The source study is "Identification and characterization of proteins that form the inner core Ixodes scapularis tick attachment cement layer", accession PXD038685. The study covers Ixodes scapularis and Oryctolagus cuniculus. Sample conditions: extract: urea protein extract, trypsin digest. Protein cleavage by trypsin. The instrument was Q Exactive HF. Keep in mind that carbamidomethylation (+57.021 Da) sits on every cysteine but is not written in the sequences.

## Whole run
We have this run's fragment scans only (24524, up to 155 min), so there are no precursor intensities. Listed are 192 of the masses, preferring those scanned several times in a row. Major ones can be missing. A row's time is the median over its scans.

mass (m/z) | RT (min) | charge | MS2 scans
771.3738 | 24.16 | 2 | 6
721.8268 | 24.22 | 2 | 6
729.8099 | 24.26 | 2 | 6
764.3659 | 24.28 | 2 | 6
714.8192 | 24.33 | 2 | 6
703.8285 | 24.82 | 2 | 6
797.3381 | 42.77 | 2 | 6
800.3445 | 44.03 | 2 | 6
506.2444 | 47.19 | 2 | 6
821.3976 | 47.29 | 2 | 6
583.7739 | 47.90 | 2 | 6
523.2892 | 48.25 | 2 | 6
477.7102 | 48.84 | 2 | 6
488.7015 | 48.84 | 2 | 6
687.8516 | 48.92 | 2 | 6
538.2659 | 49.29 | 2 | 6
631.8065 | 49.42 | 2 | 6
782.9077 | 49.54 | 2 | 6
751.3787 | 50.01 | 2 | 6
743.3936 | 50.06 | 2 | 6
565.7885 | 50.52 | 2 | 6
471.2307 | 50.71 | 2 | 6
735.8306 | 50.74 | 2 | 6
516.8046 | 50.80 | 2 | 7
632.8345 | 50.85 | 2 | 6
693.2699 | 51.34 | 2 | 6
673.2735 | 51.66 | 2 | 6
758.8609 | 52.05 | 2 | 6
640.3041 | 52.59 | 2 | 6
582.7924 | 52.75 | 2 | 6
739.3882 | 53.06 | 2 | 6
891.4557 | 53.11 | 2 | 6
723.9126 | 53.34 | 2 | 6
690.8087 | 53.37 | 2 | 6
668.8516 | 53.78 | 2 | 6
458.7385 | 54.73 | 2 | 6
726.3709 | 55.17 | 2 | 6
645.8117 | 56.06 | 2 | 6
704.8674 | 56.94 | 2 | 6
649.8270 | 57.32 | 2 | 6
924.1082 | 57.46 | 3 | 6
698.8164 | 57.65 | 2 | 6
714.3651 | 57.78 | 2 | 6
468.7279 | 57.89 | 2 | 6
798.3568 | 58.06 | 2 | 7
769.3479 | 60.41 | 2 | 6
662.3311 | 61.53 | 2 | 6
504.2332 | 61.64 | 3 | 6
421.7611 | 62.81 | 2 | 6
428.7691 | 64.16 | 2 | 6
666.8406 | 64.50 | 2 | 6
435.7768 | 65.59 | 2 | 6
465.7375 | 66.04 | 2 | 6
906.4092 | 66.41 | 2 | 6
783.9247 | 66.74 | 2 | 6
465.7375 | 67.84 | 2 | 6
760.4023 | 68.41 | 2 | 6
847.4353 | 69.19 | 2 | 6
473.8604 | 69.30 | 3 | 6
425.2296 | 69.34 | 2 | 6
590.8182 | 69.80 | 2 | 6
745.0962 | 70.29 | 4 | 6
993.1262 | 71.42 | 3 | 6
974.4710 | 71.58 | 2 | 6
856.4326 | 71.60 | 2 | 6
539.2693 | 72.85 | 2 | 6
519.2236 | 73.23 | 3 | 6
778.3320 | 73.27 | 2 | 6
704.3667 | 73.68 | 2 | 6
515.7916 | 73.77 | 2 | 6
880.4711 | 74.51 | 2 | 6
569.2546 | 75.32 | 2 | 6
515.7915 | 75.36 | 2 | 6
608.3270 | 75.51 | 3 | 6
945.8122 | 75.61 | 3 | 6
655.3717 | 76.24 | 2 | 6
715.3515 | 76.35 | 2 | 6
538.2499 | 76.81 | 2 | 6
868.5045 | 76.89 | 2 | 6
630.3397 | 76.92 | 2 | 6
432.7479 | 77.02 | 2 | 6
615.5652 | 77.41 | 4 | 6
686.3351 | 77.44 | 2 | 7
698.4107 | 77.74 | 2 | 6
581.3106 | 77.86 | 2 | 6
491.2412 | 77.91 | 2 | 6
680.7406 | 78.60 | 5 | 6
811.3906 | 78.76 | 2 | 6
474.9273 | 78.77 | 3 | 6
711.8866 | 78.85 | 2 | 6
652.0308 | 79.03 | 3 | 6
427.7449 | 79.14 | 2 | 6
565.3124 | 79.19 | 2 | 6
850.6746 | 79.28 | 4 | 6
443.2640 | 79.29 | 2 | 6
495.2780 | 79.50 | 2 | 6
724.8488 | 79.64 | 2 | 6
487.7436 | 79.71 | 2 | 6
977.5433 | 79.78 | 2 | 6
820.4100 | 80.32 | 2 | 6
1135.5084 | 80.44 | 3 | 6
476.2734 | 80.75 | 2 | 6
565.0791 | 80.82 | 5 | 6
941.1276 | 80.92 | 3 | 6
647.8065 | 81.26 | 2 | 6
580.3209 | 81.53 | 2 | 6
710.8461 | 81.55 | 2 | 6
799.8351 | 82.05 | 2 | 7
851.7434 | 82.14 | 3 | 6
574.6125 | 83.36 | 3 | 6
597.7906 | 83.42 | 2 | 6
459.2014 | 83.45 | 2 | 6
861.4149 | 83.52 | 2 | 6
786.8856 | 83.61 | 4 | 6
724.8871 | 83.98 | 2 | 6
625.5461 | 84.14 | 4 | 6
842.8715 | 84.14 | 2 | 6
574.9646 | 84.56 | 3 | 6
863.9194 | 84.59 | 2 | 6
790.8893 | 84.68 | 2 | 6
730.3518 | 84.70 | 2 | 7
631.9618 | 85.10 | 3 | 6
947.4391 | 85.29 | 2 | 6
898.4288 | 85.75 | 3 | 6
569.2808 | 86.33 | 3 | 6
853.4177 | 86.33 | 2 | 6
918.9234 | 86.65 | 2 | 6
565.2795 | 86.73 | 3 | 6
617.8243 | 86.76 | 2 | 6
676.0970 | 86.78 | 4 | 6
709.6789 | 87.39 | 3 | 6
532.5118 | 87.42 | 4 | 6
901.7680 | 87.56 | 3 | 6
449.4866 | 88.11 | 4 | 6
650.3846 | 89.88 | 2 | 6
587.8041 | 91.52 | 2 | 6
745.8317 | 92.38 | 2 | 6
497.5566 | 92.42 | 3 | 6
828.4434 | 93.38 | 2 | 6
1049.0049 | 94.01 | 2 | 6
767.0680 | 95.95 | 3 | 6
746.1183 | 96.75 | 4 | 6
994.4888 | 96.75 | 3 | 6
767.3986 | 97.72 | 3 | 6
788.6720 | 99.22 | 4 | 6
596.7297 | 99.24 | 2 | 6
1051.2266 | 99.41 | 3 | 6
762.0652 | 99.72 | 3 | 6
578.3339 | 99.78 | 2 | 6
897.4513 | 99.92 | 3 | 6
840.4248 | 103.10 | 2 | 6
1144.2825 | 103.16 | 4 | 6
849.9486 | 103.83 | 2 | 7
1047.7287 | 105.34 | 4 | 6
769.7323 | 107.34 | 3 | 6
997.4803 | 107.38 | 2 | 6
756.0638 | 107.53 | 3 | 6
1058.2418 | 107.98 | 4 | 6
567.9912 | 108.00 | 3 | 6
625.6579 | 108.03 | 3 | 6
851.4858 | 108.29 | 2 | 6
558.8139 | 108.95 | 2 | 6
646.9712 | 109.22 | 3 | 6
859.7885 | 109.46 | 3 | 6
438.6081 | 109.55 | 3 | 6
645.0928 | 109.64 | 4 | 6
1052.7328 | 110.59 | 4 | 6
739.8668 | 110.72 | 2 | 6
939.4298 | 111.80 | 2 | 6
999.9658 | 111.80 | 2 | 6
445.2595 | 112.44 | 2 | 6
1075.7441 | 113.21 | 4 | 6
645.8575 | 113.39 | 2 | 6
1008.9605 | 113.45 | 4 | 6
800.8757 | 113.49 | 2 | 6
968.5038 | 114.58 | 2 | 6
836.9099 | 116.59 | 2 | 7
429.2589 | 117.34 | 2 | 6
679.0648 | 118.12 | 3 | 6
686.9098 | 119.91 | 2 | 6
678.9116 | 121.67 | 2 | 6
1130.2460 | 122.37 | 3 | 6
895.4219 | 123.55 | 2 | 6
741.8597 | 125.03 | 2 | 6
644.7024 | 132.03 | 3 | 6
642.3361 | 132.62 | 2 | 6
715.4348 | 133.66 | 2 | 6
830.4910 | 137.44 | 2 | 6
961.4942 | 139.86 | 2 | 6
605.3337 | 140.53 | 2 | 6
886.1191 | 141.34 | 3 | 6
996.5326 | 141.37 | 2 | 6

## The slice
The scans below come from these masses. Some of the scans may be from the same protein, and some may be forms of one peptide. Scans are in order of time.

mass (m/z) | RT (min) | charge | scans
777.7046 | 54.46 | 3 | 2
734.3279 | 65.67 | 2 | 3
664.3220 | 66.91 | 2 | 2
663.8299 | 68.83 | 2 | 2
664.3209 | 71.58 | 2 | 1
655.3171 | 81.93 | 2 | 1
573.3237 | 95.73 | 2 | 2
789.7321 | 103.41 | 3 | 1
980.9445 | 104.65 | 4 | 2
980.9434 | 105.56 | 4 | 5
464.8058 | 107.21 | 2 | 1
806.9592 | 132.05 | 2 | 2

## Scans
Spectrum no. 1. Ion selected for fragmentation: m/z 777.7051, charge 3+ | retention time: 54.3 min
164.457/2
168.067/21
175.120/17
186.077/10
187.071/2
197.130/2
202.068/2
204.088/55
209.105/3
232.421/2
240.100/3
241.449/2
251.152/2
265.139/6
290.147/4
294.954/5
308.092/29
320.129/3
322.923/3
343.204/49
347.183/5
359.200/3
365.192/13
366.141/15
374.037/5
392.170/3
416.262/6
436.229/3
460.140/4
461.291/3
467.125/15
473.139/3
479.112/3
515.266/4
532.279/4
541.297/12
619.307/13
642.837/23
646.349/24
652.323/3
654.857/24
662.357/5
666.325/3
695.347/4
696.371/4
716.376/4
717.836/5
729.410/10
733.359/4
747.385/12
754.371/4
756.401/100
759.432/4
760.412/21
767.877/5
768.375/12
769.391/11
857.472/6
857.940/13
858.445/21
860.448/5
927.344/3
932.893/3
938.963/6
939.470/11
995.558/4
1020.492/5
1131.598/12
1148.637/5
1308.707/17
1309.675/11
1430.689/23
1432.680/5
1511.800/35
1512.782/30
Fragment ions: none
Best match: not identified

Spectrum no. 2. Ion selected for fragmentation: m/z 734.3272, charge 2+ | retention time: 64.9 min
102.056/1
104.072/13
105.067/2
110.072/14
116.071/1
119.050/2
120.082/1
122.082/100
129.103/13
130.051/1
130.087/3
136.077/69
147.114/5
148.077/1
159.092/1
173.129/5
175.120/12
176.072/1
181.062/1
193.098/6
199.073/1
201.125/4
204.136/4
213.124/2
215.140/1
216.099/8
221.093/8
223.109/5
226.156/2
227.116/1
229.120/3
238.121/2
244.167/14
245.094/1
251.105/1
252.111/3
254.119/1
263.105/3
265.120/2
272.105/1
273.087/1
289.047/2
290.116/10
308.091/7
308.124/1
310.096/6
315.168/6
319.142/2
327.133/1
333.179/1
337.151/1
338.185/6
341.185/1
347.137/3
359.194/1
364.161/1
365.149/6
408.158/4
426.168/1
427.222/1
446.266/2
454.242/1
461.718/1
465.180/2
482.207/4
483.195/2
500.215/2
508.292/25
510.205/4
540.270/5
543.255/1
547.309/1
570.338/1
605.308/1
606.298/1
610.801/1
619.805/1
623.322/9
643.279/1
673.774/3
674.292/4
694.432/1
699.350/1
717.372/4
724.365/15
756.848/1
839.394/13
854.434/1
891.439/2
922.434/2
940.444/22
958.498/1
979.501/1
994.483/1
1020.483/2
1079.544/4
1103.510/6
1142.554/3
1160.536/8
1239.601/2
Fragment ions:
  175.120 y1 +R
  338.185 y2 +Y
  508.292 y4 +GI
  623.322 y5 +N[Deamidated]
  724.365 y6 +T
  839.394 y7 +D
  940.444 y8 +T
  1103.510 y9 +Y
  1160.536 y10 +G
  308.124 b3 +GSY
  365.149 b4 +G
  606.298 y5-NH3
  922.434 y8-H2O
  461.718 y8-H2O^2+
  543.255 y9-H2O^2+
  290.116 b3-H2O
  347.137 b4-H2O
  510.205 b5-H2O
  337.151 a4
  136.077 Y immonium
Best match: GSYGYTDTN[Deamidated]GIYR (0.99)

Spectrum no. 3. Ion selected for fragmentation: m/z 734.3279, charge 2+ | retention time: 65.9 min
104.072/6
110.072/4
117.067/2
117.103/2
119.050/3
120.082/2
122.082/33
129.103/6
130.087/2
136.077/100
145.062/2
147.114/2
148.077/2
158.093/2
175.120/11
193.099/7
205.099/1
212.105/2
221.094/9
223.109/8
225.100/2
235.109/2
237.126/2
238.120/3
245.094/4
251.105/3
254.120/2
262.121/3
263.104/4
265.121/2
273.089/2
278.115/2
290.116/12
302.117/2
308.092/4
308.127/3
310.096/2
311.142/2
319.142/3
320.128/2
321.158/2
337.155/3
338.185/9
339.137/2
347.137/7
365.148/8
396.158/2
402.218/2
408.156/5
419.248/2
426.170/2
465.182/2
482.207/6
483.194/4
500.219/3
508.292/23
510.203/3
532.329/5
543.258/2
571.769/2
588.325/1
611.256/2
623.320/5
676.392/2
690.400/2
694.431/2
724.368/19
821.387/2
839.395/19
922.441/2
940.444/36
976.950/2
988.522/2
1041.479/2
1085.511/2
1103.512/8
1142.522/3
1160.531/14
Same precursor as scan 2. Shared peaks include that scan's y2, y4, y5, y6, y7, y8, y9 and y10.
Fragment ions:
  175.120 y1 +R
  338.185 y2 +Y
  508.292 y4 +GI
  623.320 y5 +N[Deamidated]
  724.368 y6 +T
  839.395 y7 +D
  940.444 y8 +T
  1103.512 y9 +Y
  1160.531 y10 +G
  145.062 b2 +GS
  308.127 b3 +Y
  365.148 b4 +G
  158.093 y1-NH3
  321.158 y2-NH3
  821.387 y7-H2O
  922.441 y8-H2O
  543.258 y9-H2O^2+
  1142.522 y10-H2O
  571.769 y10-H2O^2+
  290.116 b3-H2O
  347.137 b4-H2O
  510.203 b5-H2O
  611.256 b6-H2O
  117.067 a2
  337.155 a4
  193.099 YG-CO internal
  221.094 YG internal
  223.109 SY-CO internal
  237.126 YT-CO internal
  251.105 SY internal
  265.121 YT internal
  136.077 Y immonium
Best match: GSYGYTDTN[Deamidated]GIYR (0.99)

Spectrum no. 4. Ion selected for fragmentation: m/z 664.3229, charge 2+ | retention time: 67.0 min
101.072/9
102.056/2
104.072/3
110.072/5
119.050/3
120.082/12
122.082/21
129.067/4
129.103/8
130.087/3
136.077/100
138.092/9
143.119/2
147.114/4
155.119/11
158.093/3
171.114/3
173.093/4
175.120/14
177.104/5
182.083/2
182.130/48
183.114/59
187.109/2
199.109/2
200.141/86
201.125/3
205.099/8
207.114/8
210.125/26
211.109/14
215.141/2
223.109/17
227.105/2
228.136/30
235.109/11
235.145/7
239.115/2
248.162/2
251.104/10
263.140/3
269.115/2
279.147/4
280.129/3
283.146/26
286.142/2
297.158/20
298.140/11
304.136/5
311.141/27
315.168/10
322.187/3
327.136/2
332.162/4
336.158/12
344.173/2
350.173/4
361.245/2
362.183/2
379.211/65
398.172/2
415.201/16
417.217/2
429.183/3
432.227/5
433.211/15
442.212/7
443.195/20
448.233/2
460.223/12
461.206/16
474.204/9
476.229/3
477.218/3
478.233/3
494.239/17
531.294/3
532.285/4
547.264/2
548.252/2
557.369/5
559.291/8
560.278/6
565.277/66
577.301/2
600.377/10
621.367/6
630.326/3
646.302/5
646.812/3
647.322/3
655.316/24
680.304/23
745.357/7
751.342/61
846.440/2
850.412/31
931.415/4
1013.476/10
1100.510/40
Fragment ions:
  175.120 y1 +R
  322.187 y2 +F
  379.211 y3 +G
  494.239 y4 +N[Deamidated]
  565.277 y5 +A
  680.304 y6 +D
  751.342 y7 +A
  850.412 y8 +V
  1013.476 y9 +Y
  1100.510 y10 +S
  228.136 b2 +QV
  315.168 b3 +S
  478.233 b4 +Y
  577.301 b5 +V
  158.093 y1-NH3
  362.183 y3-NH3
  476.229 y4-H2O
  477.218 y4-NH3
  548.252 y5-NH3
  210.125 b2-H2O
  211.109 b2-NH3
  297.158 b3-H2O
  298.140 b3-NH3
  460.223 b4-H2O
  461.206 b4-NH3
  559.291 b5-H2O
  560.278 b5-NH3
  630.326 b6-H2O
  745.357 b7-H2O
  931.415 b9-H2O
  101.072 a1
  200.141 a2
  655.316 precursor-H2O^2+
  143.119 VA-CO internal
  171.114 VA internal
  177.104 GF-CO internal
  187.109 VS internal
  205.099 GF internal
  223.109 SY-CO internal
  235.145 YV-CO internal
  251.104 SY internal
  263.140 YV internal
  286.142 VAD internal
  332.162 VSY-H2O internal
  350.173 VSY internal
  120.082 F immonium
  136.077 Y immonium
Best match: QVSYVADAN[Deamidated]GFR (0.99)

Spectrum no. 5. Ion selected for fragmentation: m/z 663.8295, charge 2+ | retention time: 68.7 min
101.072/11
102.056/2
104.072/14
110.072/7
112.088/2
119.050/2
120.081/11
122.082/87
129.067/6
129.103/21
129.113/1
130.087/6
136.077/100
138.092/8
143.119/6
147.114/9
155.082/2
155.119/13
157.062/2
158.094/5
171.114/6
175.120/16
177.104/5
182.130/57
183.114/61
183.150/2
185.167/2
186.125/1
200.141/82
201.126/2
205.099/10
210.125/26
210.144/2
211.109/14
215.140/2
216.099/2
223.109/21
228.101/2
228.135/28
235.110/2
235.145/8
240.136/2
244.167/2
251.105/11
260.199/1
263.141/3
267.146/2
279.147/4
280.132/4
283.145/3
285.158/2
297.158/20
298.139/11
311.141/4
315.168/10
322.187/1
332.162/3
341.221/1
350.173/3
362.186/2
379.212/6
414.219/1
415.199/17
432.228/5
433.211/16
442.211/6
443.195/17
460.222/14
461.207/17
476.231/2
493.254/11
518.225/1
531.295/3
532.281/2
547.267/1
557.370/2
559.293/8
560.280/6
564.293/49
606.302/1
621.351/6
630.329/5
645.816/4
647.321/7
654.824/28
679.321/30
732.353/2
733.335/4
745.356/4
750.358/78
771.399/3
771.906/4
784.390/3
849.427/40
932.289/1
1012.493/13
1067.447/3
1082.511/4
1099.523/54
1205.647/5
Against scan 4, the neutral mass is about 0.99 Da lighter. The peaks in common include that scan's b2, b3, y1, y2 and y3. Shifted by that mass: that scan's y4 to 493.254, y5 to 564.293, y6 to 679.321, y7 to 750.358, y8 to 849.427.
Fragment ions:
  175.120 y1 +R
  322.187 y2 +F
  379.212 y3 +G
  493.254 y4 +N
  564.293 y5 +A
  679.321 y6 +D
  750.358 y7 +A
  849.427 y8 +V
  1012.493 y9 +Y
  1099.523 y10 +S
  228.135 b2 +QV
  315.168 b3 +S
  158.094 y1-NH3
  362.186 y3-NH3
  476.231 y4-NH3
  547.267 y5-NH3
  732.353 y7-H2O
  733.335 y7-NH3
  210.125 b2-H2O
  211.109 b2-NH3
  297.158 b3-H2O
  298.139 b3-NH3
  460.222 b4-H2O
  461.207 b4-NH3
  559.293 b5-H2O
  560.280 b5-NH3
  630.329 b6-H2O
  745.356 b7-H2O
  101.072 a1
  200.141 a2
  654.824 precursor-H2O^2+
  143.119 VA-CO internal
  171.114 VA internal
  177.104 GF-CO internal
  205.099 GF internal
  223.109 SY-CO internal
  235.145 YV-CO internal
  251.105 SY internal
  263.141 YV internal
  332.162 VSY-H2O internal
  350.173 VSY internal
  112.088 R-NH3 immonium
  120.081 F immonium
  129.113 R immonium
  136.077 Y immonium
Best match: QVSYVADANGFR (0.99)

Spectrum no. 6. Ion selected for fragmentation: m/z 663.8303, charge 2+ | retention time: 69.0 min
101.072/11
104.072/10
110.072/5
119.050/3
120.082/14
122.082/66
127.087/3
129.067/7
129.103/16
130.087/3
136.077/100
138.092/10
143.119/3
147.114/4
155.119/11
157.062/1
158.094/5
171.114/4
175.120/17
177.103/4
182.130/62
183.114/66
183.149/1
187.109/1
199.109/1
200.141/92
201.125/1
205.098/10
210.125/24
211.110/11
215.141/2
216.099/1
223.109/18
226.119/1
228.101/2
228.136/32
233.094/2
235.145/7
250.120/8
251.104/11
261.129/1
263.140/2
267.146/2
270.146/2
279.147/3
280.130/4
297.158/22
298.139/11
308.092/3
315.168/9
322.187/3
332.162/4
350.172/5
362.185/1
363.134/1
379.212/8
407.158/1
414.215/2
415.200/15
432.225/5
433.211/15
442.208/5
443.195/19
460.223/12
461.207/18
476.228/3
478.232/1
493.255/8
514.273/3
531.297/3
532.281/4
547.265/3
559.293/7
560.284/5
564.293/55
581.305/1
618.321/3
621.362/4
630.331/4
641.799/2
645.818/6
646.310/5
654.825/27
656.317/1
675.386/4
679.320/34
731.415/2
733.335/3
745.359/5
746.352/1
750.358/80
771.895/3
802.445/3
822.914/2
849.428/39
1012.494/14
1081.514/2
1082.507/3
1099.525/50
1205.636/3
Same precursor as scan 5 and at about the same time. Recurring here: scan 5's y3, y4, y5, y6, y7, y8, y9 and y10.
Fragment ions:
  175.120 y1 +R
  322.187 y2 +F
  379.212 y3 +G
  493.255 y4 +N
  564.293 y5 +A
  679.320 y6 +D
  750.358 y7 +A
  849.428 y8 +V
  1012.494 y9 +Y
  1099.525 y10 +S
  228.136 b2 +QV
  315.168 b3 +S
  478.232 b4 +Y
  158.094 y1-NH3
  362.185 y3-NH3
  476.228 y4-NH3
  547.265 y5-NH3
  733.335 y7-NH3
  1081.514 y10-H2O
  1082.507 y10-NH3
  210.125 b2-H2O
  211.110 b2-NH3
  297.158 b3-H2O
  298.139 b3-NH3
  460.223 b4-H2O
  461.207 b4-NH3
  559.293 b5-H2O
  630.331 b6-H2O
  745.359 b7-H2O
  101.072 a1
  200.141 a2
  654.825 precursor-H2O^2+
  143.119 VA-CO internal
  171.114 VA internal
  177.103 GF-CO internal
  187.109 VS internal
  205.098 GF internal
  223.109 SY-CO internal
  233.094 SY-H2O internal
  235.145 YV-CO internal
  251.104 SY internal
  263.140 YV internal
  332.162 VSY-H2O internal
  350.172 VSY internal
  120.082 F immonium
  136.077 Y immonium
Best match: QVSYVADANGFR (0.99)

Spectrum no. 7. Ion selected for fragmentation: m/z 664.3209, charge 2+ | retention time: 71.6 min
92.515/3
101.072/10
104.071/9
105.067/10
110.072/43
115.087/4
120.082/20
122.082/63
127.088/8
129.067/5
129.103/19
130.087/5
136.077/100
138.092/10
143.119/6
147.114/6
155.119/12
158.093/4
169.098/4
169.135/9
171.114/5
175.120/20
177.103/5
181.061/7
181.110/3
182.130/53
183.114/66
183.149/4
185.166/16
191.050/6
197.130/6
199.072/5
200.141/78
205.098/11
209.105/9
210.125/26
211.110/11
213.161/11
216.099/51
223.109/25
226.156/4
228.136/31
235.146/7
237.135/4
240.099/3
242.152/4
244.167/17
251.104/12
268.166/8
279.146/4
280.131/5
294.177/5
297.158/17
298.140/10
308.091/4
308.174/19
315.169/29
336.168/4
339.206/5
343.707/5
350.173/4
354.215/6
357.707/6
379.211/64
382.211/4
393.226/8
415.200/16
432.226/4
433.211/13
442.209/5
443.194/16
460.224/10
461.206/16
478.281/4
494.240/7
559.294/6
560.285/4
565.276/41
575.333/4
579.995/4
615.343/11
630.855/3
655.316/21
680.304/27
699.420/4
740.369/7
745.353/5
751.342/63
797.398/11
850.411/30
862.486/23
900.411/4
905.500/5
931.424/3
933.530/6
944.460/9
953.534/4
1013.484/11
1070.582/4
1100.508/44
Same precursor as scan 4, but 5 min later. Shared peaks include that scan's y3, y4, y5, y6, y7, y8, y9 and y10.
Fragment ions:
  175.120 y1 +R
  379.211 y3 +GF
  494.240 y4 +N[Deamidated]
  565.276 y5 +A
  680.304 y6 +D
  751.342 y7 +A
  850.411 y8 +V
  1013.484 y9 +Y
  1100.508 y10 +S
  228.136 b2 +QV
  315.169 b3 +S
  158.093 y1-NH3
  210.125 b2-H2O
  211.110 b2-NH3
  297.158 b3-H2O
  298.140 b3-NH3
  460.224 b4-H2O
  461.206 b4-NH3
  559.294 b5-H2O
  745.353 b7-H2O
  931.424 b9-H2O
  101.072 a1
  200.141 a2
  655.316 precursor-H2O^2+
  143.119 VA-CO internal
  171.114 VA internal
  177.103 GF-CO internal
  205.098 GF internal
  223.109 SY-CO internal
  251.104 SY internal
  350.173 VSY internal
  120.082 F immonium
  136.077 Y immonium
Best match: QVSYVADAN[Deamidated]GFR (0.99)

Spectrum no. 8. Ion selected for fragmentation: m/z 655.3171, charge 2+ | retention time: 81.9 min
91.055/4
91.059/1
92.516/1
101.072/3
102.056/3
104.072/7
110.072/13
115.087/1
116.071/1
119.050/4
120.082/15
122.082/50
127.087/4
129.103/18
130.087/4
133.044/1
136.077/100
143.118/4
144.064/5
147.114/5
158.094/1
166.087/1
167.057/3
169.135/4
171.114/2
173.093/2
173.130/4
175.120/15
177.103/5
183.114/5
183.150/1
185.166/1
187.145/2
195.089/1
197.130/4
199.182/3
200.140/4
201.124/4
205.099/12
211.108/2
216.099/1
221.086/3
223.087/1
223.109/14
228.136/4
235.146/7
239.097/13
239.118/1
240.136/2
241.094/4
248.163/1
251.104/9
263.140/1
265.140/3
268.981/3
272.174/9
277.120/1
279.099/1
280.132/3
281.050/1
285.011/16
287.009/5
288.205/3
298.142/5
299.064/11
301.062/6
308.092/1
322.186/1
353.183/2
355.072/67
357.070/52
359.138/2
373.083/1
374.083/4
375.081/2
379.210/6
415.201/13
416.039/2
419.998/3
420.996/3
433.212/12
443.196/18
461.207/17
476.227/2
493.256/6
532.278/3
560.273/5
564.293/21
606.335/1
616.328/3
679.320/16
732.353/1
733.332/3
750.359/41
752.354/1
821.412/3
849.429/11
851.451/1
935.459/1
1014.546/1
Against scan 5, this peptide measures about 17.02 Da lighter. Recurring here: that scan's y1, y2, y3, y4, y5, y6, y7 and y8. Shifted by that mass: scan 5's b2 to 211.108, b3 to 298.142.
Fragment ions:
  175.120 y1 +R
  322.186 y2 +F
  379.210 y3 +G
  493.256 y4 +N
  564.293 y5 +A
  679.320 y6 +D
  750.359 y7 +A
  849.429 y8 +V
  211.108 b2 +[Gln->pyro-Glu]-QV
  298.142 b3 +S
  461.207 b4 +Y
  560.273 b5 +V
  158.094 y1-NH3
  476.227 y4-NH3
  732.353 y7-H2O
  733.332 y7-NH3
  280.132 b3-H2O
  443.196 b4-H2O
  183.114 a2
  433.212 a4
  532.278 a5
  101.072 Q immonium
  120.082 F immonium
  136.077 Y immonium
Best match: [Gln->pyro-Glu]-QVSYVADANGFR (0.99)

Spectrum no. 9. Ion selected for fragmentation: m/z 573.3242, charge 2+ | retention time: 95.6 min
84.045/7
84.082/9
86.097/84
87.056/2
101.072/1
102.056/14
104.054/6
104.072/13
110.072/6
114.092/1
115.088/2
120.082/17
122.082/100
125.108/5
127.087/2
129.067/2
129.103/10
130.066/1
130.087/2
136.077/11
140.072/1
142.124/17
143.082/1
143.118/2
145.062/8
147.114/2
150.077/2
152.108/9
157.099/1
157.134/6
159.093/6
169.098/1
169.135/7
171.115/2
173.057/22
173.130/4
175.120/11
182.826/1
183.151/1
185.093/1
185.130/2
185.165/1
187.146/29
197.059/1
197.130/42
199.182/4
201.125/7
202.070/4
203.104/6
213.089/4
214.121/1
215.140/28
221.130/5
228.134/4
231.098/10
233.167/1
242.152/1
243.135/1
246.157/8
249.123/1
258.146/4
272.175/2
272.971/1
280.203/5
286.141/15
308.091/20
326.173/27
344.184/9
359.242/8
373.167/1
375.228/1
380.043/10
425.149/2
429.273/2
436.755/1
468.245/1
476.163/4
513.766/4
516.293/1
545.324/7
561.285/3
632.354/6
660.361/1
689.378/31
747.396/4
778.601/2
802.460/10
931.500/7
Fragment ions:
  175.120 y1 +R
  246.157 y2 +A
  359.242 y3 +L
  545.324 y4 +W
  632.354 y5 +S
  689.378 y6 +G
  802.460 y7 +I
  931.500 y8 +E
  215.140 b2 +LT
  344.184 b3 +E
  197.130 b2-H2O
  326.173 b3-H2O
  187.146 a2
  143.118 IG-CO internal
  145.062 GS internal
  157.134 LA-CO internal
  171.115 IG internal
  185.130 LA internal
  203.104 TE-CO internal
  213.089 TE-H2O internal
  231.098 TE internal
  243.135 EI internal
  258.146 IGS internal
  84.045 E-H2O immonium
  86.097 L/I immonium
  102.056 E immonium
  159.093 W immonium
Best match: LTEIGSWLAR (0.99)

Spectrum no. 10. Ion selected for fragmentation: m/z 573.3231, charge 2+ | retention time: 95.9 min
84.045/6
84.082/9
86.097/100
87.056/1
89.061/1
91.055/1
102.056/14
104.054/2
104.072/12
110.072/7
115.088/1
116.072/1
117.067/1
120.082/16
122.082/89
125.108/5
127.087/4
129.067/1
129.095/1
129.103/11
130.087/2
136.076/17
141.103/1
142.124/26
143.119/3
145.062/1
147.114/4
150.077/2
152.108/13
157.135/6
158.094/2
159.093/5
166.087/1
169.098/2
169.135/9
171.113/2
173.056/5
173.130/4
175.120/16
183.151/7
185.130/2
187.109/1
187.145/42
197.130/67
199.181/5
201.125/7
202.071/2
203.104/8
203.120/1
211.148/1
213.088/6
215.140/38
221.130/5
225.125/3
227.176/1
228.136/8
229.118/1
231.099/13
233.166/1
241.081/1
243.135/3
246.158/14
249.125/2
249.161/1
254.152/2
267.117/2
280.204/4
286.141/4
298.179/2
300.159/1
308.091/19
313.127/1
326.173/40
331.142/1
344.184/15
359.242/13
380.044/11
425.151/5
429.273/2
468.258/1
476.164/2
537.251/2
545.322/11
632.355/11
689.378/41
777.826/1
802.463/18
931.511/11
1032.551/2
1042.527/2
Same precursor as scan 9 and at about the same time. Recurring here: that scan's y1, y2, y3, y4, y5, y6, y7 and y8.
Fragment ions:
  175.120 y1 +R
  246.158 y2 +A
  359.242 y3 +L
  545.322 y4 +W
  632.355 y5 +S
  689.378 y6 +G
  802.463 y7 +I
  931.511 y8 +E
  1032.551 y9 +T
  215.140 b2 +LT
  344.184 b3 +E
  158.094 y1-NH3
  197.130 b2-H2O
  326.173 b3-H2O
  187.145 a2
  117.067 GS-CO internal
  143.119 IG-CO internal
  145.062 GS internal
  157.135 LA-CO internal
  171.113 IG internal
  185.130 LA internal
  203.104 TE-CO internal
  213.088 TE-H2O internal
  225.125 EI-H2O internal
  231.099 TE internal
  243.135 EI internal
  300.159 EIG internal
  331.142 GSW internal
  84.045 E-H2O immonium
  86.097 L/I immonium
  102.056 E immonium
  159.093 W immonium
Best match: LTEIGSWLAR (0.99)

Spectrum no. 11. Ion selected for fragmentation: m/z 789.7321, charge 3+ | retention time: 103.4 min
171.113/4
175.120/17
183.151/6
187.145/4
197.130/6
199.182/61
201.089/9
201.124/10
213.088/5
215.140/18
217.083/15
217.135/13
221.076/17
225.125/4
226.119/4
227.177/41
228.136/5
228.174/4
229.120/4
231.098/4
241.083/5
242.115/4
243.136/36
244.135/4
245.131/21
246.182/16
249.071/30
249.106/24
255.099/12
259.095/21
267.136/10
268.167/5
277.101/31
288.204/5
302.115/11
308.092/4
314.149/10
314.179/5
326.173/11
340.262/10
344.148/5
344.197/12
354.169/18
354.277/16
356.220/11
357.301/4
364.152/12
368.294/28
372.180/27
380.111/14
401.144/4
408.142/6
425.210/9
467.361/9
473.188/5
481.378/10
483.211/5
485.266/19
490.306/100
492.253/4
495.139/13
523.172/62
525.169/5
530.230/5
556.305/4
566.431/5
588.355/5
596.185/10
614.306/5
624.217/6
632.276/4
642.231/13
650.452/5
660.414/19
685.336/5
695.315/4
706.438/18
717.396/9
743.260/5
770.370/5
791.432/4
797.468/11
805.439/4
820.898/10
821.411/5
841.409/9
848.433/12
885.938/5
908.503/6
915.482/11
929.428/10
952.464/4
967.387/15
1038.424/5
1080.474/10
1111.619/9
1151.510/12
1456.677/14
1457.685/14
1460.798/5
Fragment ions:
  246.182 y2 +VK
  197.130 y3^2+ +F
  490.306 y4 +P
  660.414 y6 +GI
  797.468 y7 +H
  556.305 y10^2+ +ADQ
  1456.677 y13 +DDD
  820.898 y15^2+ +AI
  227.177 b2 +IL
  356.220 b3 +E
  485.266 b4 +E
  228.174 y2-H2O
  908.503 y8-NH3
  199.182 a2
  268.167 GIP internal
  344.148 IDD internal
  344.197 PFV internal
  354.169 LEE-H2O internal
  372.180 LEE internal
  1457.685 y13 isotope
Best match: ILEELEAIDDDADQHGIPFVK (0.99)

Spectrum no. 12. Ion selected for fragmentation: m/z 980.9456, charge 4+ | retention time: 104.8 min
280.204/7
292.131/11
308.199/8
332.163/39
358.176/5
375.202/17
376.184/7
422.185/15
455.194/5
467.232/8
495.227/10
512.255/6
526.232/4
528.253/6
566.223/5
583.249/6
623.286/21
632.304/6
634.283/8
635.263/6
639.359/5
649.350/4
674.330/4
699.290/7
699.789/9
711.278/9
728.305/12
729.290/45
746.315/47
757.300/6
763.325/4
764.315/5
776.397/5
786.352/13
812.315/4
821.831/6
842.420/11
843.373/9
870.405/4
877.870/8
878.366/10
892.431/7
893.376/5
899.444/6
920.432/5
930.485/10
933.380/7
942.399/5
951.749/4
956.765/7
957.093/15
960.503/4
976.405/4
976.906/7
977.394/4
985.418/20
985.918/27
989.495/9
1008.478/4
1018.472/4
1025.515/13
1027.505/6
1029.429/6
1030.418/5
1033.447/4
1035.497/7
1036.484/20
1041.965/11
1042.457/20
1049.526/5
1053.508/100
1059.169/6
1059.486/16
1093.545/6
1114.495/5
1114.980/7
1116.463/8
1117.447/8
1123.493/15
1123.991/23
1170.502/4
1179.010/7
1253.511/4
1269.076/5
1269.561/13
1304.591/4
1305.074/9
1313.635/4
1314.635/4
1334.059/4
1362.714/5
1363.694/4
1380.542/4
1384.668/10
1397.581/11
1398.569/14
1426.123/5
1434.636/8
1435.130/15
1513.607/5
Fragment ions:
  375.202 y4
  634.283 y7 +SGD
  763.325 y8 +E
  1029.429 y10 +HE
  1116.463 y11 +S
  1253.511 y12 +H
  1397.581 y14 +GS
  699.290 y14^2+
  877.870 y17^2+ +LED
  985.418 y19^2+ +SQ
  1041.965 y20^2+ +L
  1123.493 y21^2+ +Y
  1304.591 y24^2+ +AYQ
  1434.636 y26^2+ +PY
  956.765 y26^3+
  1059.169 y29^3+ +PPI
  583.249 b7
  746.315 b8 +Y
  843.373 b9 +P
  1053.508 b11 +PI
  1313.635 b13 +PY
  1384.668 b14 +A
  358.176 y4-NH3
  1380.542 y14-NH3
  812.315 y16-H2O^2+
  933.380 y18-NH3^2+
  976.405 y19-H2O^2+
  976.906 y19-NH3^2+
  1033.447 y20-NH3^2+
  1114.495 y21-H2O^2+
  1114.980 y21-NH3^2+
  1179.010 y22-NH3^2+
  1426.123 y26-NH3^2+
  566.223 b7-NH3
  728.305 b8-H2O
  729.290 b8-NH3
  1035.497 b11-H2O
  1036.484 b11-NH3
  1025.515 a11
  292.131 YQ internal
  308.199 PPI internal
  332.163 PYA internal
  455.194 YQY internal
  495.227 PYAY internal
  526.232 YAYQ internal
  623.286 PYAYQ internal
  639.359 PPIPYA internal
  786.352 PYAYQY internal
  699.789 y14^2+ isotope
  878.366 y17^2+ isotope
  957.093 y26^3+ isotope
  985.918 y19^2+ isotope
  1123.991 y21^2+ isotope
  1314.635 b13 isotope
  1435.130 y26^2+ isotope
Best match: GPAGGENYPPIPYAYQYLSQLEDGSHSHEESGDGNGK (0.40)

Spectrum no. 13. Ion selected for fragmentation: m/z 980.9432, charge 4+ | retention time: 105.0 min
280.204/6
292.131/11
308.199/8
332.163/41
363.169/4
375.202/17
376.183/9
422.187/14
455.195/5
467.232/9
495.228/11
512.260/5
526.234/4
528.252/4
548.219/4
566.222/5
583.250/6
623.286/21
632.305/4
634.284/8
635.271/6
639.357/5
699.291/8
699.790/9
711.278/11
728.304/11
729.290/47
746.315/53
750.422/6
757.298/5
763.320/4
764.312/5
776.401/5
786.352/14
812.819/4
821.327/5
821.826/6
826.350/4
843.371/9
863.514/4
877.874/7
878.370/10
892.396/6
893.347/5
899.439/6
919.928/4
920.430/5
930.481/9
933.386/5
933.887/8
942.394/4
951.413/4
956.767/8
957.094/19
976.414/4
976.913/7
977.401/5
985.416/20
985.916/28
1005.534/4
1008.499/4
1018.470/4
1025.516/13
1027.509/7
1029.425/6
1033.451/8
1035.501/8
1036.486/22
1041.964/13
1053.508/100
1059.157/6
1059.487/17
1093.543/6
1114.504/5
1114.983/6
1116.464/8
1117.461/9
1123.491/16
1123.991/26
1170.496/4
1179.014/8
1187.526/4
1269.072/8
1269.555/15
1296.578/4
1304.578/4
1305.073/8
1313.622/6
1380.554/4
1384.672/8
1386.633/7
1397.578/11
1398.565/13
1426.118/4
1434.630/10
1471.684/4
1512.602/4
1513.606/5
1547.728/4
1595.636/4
Fragment ions:
  375.202 y4
  634.284 y7 +SGD
  763.320 y8 +E
  1029.425 y10 +HE
  1116.464 y11 +S
  1397.578 y14 +GSH
  699.291 y14^2+
  1512.602 y15 +D
  821.327 y16^2+ +E
  877.874 y17^2+ +L
  985.416 y19^2+ +SQ
  1041.964 y20^2+ +L
  1123.491 y21^2+ +Y
  1187.526 y22^2+ +Q
  1304.578 y24^2+ +AY
  1434.630 y26^2+ +PY
  956.767 y26^3+
  1059.157 y29^3+ +PPI
  583.250 b7
  746.315 b8 +Y
  843.371 b9 +P
  1053.508 b11 +PI
  1313.622 b13 +PY
  1384.672 b14 +A
  1547.728 b15 +Y
  1380.554 y14-NH3
  812.819 y16-NH3^2+
  933.386 y18-NH3^2+
  976.414 y19-H2O^2+
  976.913 y19-NH3^2+
  1033.451 y20-NH3^2+
  1114.983 y21-NH3^2+
  1179.014 y22-NH3^2+
  1426.118 y26-NH3^2+
  566.222 b7-NH3
  728.304 b8-H2O
  729.290 b8-NH3
  826.350 b9-NH3
  1035.501 b11-H2O
  1036.486 b11-NH3
  1025.516 a11
  292.131 YQ internal
  308.199 PPI internal
  332.163 PYA internal
  363.169 AYQ internal
  455.195 YQY internal
  495.228 PYAY internal
  526.234 YAYQ internal
  623.286 PYAYQ internal
  639.357 PPIPYA internal
  786.352 PYAYQY internal
  699.790 y14^2+ isotope
  821.826 y16^2+ isotope
  878.370 y17^2+ isotope
  933.887 y18-NH3^2+ isotope
  957.094 y26^3+ isotope
  985.916 y19^2+ isotope
  1059.487 y29^3+ isotope
  1117.461 y11 isotope
  1123.991 y21^2+ isotope
  1305.073 y24^2+ isotope
  1513.606 y15 isotope
Best match: GPAGGENYPPIPYAYQYLSQLEDGSHSHEESGDGNGK (0.75)

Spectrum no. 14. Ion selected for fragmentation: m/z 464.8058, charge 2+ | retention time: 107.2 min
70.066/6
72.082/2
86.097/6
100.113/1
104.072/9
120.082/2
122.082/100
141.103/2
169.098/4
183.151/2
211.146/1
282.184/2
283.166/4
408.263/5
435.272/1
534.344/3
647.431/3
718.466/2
Fragment ions:
  435.272 y3 +LFR
  534.344 y4 +V
  647.431 y5 +I
  718.466 y6 +A
  408.263 y7^2+ +P
  211.146 b2 +LP
  282.184 b3 +A
  183.151 a2
  70.066 P immonium
  72.082 V immonium
  86.097 L/I immonium
  120.082 F immonium
Best match: LPAIVLFR (0.99)

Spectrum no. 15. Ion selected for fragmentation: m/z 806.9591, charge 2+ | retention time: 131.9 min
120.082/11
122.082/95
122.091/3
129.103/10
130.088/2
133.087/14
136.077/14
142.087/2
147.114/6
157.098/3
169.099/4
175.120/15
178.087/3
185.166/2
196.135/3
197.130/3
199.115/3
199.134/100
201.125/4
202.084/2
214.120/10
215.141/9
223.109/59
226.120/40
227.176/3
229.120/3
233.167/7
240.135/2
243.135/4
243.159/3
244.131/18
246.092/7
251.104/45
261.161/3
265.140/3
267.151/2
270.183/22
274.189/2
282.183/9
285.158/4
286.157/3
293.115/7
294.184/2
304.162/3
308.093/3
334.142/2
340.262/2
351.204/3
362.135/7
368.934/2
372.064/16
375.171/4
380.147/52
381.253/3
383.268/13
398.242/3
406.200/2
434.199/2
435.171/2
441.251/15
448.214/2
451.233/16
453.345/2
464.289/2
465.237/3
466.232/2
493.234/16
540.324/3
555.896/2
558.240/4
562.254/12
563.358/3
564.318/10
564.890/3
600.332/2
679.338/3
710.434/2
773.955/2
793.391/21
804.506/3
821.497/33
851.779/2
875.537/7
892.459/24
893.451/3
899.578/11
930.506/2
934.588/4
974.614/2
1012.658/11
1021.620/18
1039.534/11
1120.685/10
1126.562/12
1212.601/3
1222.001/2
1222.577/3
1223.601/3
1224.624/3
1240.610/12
Fragment ions:
  147.114 y1 +K
  294.184 y2 +F
  441.251 y3 +F
  540.324 y4 +V
  821.497 y7 +PAL
  934.588 y8 +L
  1021.620 y9 +S
  1120.685 y10 +V
  251.104 b2 +SY
  380.147 b3 +E
  493.234 b4 +I
  679.338 b6 +VS
  129.103 y1-H2O
  130.088 y1-NH3
  362.135 b3-H2O
  223.109 a2
  465.237 a4
  282.183 LPA internal
  381.253 PALV internal
  406.200 YEI internal
  120.082 F immonium
  136.077 Y immonium
Best match: SYEIVSLPALVFFK (0.99)

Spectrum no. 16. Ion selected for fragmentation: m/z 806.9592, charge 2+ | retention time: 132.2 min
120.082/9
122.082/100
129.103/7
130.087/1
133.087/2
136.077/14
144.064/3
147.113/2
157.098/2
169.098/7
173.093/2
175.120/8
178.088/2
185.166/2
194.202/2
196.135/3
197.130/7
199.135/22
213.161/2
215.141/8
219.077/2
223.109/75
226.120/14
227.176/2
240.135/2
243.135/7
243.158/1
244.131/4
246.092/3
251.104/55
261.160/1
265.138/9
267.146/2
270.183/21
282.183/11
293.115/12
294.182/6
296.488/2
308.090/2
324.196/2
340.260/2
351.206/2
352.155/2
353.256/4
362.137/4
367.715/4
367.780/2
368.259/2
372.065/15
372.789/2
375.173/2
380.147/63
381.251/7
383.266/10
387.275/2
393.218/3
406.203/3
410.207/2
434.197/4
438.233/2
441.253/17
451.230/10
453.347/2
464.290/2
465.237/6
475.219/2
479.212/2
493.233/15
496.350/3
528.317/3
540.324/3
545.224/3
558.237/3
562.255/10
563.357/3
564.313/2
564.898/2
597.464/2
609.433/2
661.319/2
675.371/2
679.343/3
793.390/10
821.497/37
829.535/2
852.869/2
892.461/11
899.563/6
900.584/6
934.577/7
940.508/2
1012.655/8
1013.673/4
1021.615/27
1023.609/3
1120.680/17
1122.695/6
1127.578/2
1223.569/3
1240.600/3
The same precursor as scan 15 and at about the same time. Recurring here: that scan's y1, y2, y3, y4, y7, y8, y9 and y10.
Fragment ions:
  147.113 y1 +K
  294.182 y2 +F
  441.253 y3 +F
  540.324 y4 +V
  821.497 y7 +PAL
  934.577 y8 +L
  1021.615 y9 +S
  1120.680 y10 +V
  251.104 b2 +SY
  380.147 b3 +E
  493.233 b4 +I
  679.343 b6 +VS
  129.103 y1-H2O
  130.087 y1-NH3
  362.137 b3-H2O
  475.219 b4-H2O
  661.319 b6-H2O
  223.109 a2
  352.155 a3
  465.237 a4
  169.098 PA internal
  185.166 IV-CO internal
  213.161 IV internal
  215.141 EI-CO internal
  243.135 EI internal
  282.183 LPA internal
  293.115 YE internal
  381.251 PALV internal
  528.317 PALVF internal
  120.082 F immonium
  136.077 Y immonium
Best match: SYEIVSLPALVFFK (0.99)

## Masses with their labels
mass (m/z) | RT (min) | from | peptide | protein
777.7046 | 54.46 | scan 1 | no label | -
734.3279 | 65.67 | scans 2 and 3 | GSYGYTDTN[Deamidated]GIYR | Cuticle protein, putative (B7PBS1)
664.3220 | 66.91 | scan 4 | QVSYVADAN[Deamidated]GFR | Cuticle protein, putative (B7PBS1)
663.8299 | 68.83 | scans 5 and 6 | QVSYVADANGFR | Cuticle protein, putative (B7PBS1)
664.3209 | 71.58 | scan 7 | QVSYVADAN[Deamidated]GFR | Cuticle protein, putative (B7PBS1)
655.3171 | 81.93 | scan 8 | [Gln->pyro-Glu]-QVSYVADANGFR | Cuticle protein, putative (B7PBS1)
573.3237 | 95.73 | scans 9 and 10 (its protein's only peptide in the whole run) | LTEIGSWLAR | ATP synthase F chain (Q4PM56) (rests on one peptide)
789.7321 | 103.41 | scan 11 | ILEELEAIDDDADQHGIPFVK | Putative thioredoxin/protein disulfide isomerase (A0A4D5RHV6)
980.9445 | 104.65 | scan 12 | GPAGGENYPPIPYAYQYLSQLEDGSHSHEESGDGNGK (only a guess) | -
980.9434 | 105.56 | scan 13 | GPAGGENYPPIPYAYQYLSQLEDGSHSHEESGDGNGK (uncertain) | -
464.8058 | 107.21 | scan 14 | LPAIVLFR | Putative thioredoxin/protein disulfide isomerase (A0A4D5RHV6)
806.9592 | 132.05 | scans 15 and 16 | SYEIVSLPALVFFK | Putative thioredoxin/protein disulfide isomerase (A0A4D5RHV6)

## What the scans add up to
- Scans 2, 3, 4, 5, 6, 7 and 8: 2 peptides of Cuticle protein, putative (IscW_ISCW016957, B7PBS1). These scans cover residues 97-121 of its 159 residues.
- Scans 11, 14, 15 and 16: 3 peptides of Putative thioredoxin/protein disulfide isomerase (A0A4D5RHV6). These scans cover residues 286-306, 849-856 and 951-964 of its 1781 residues.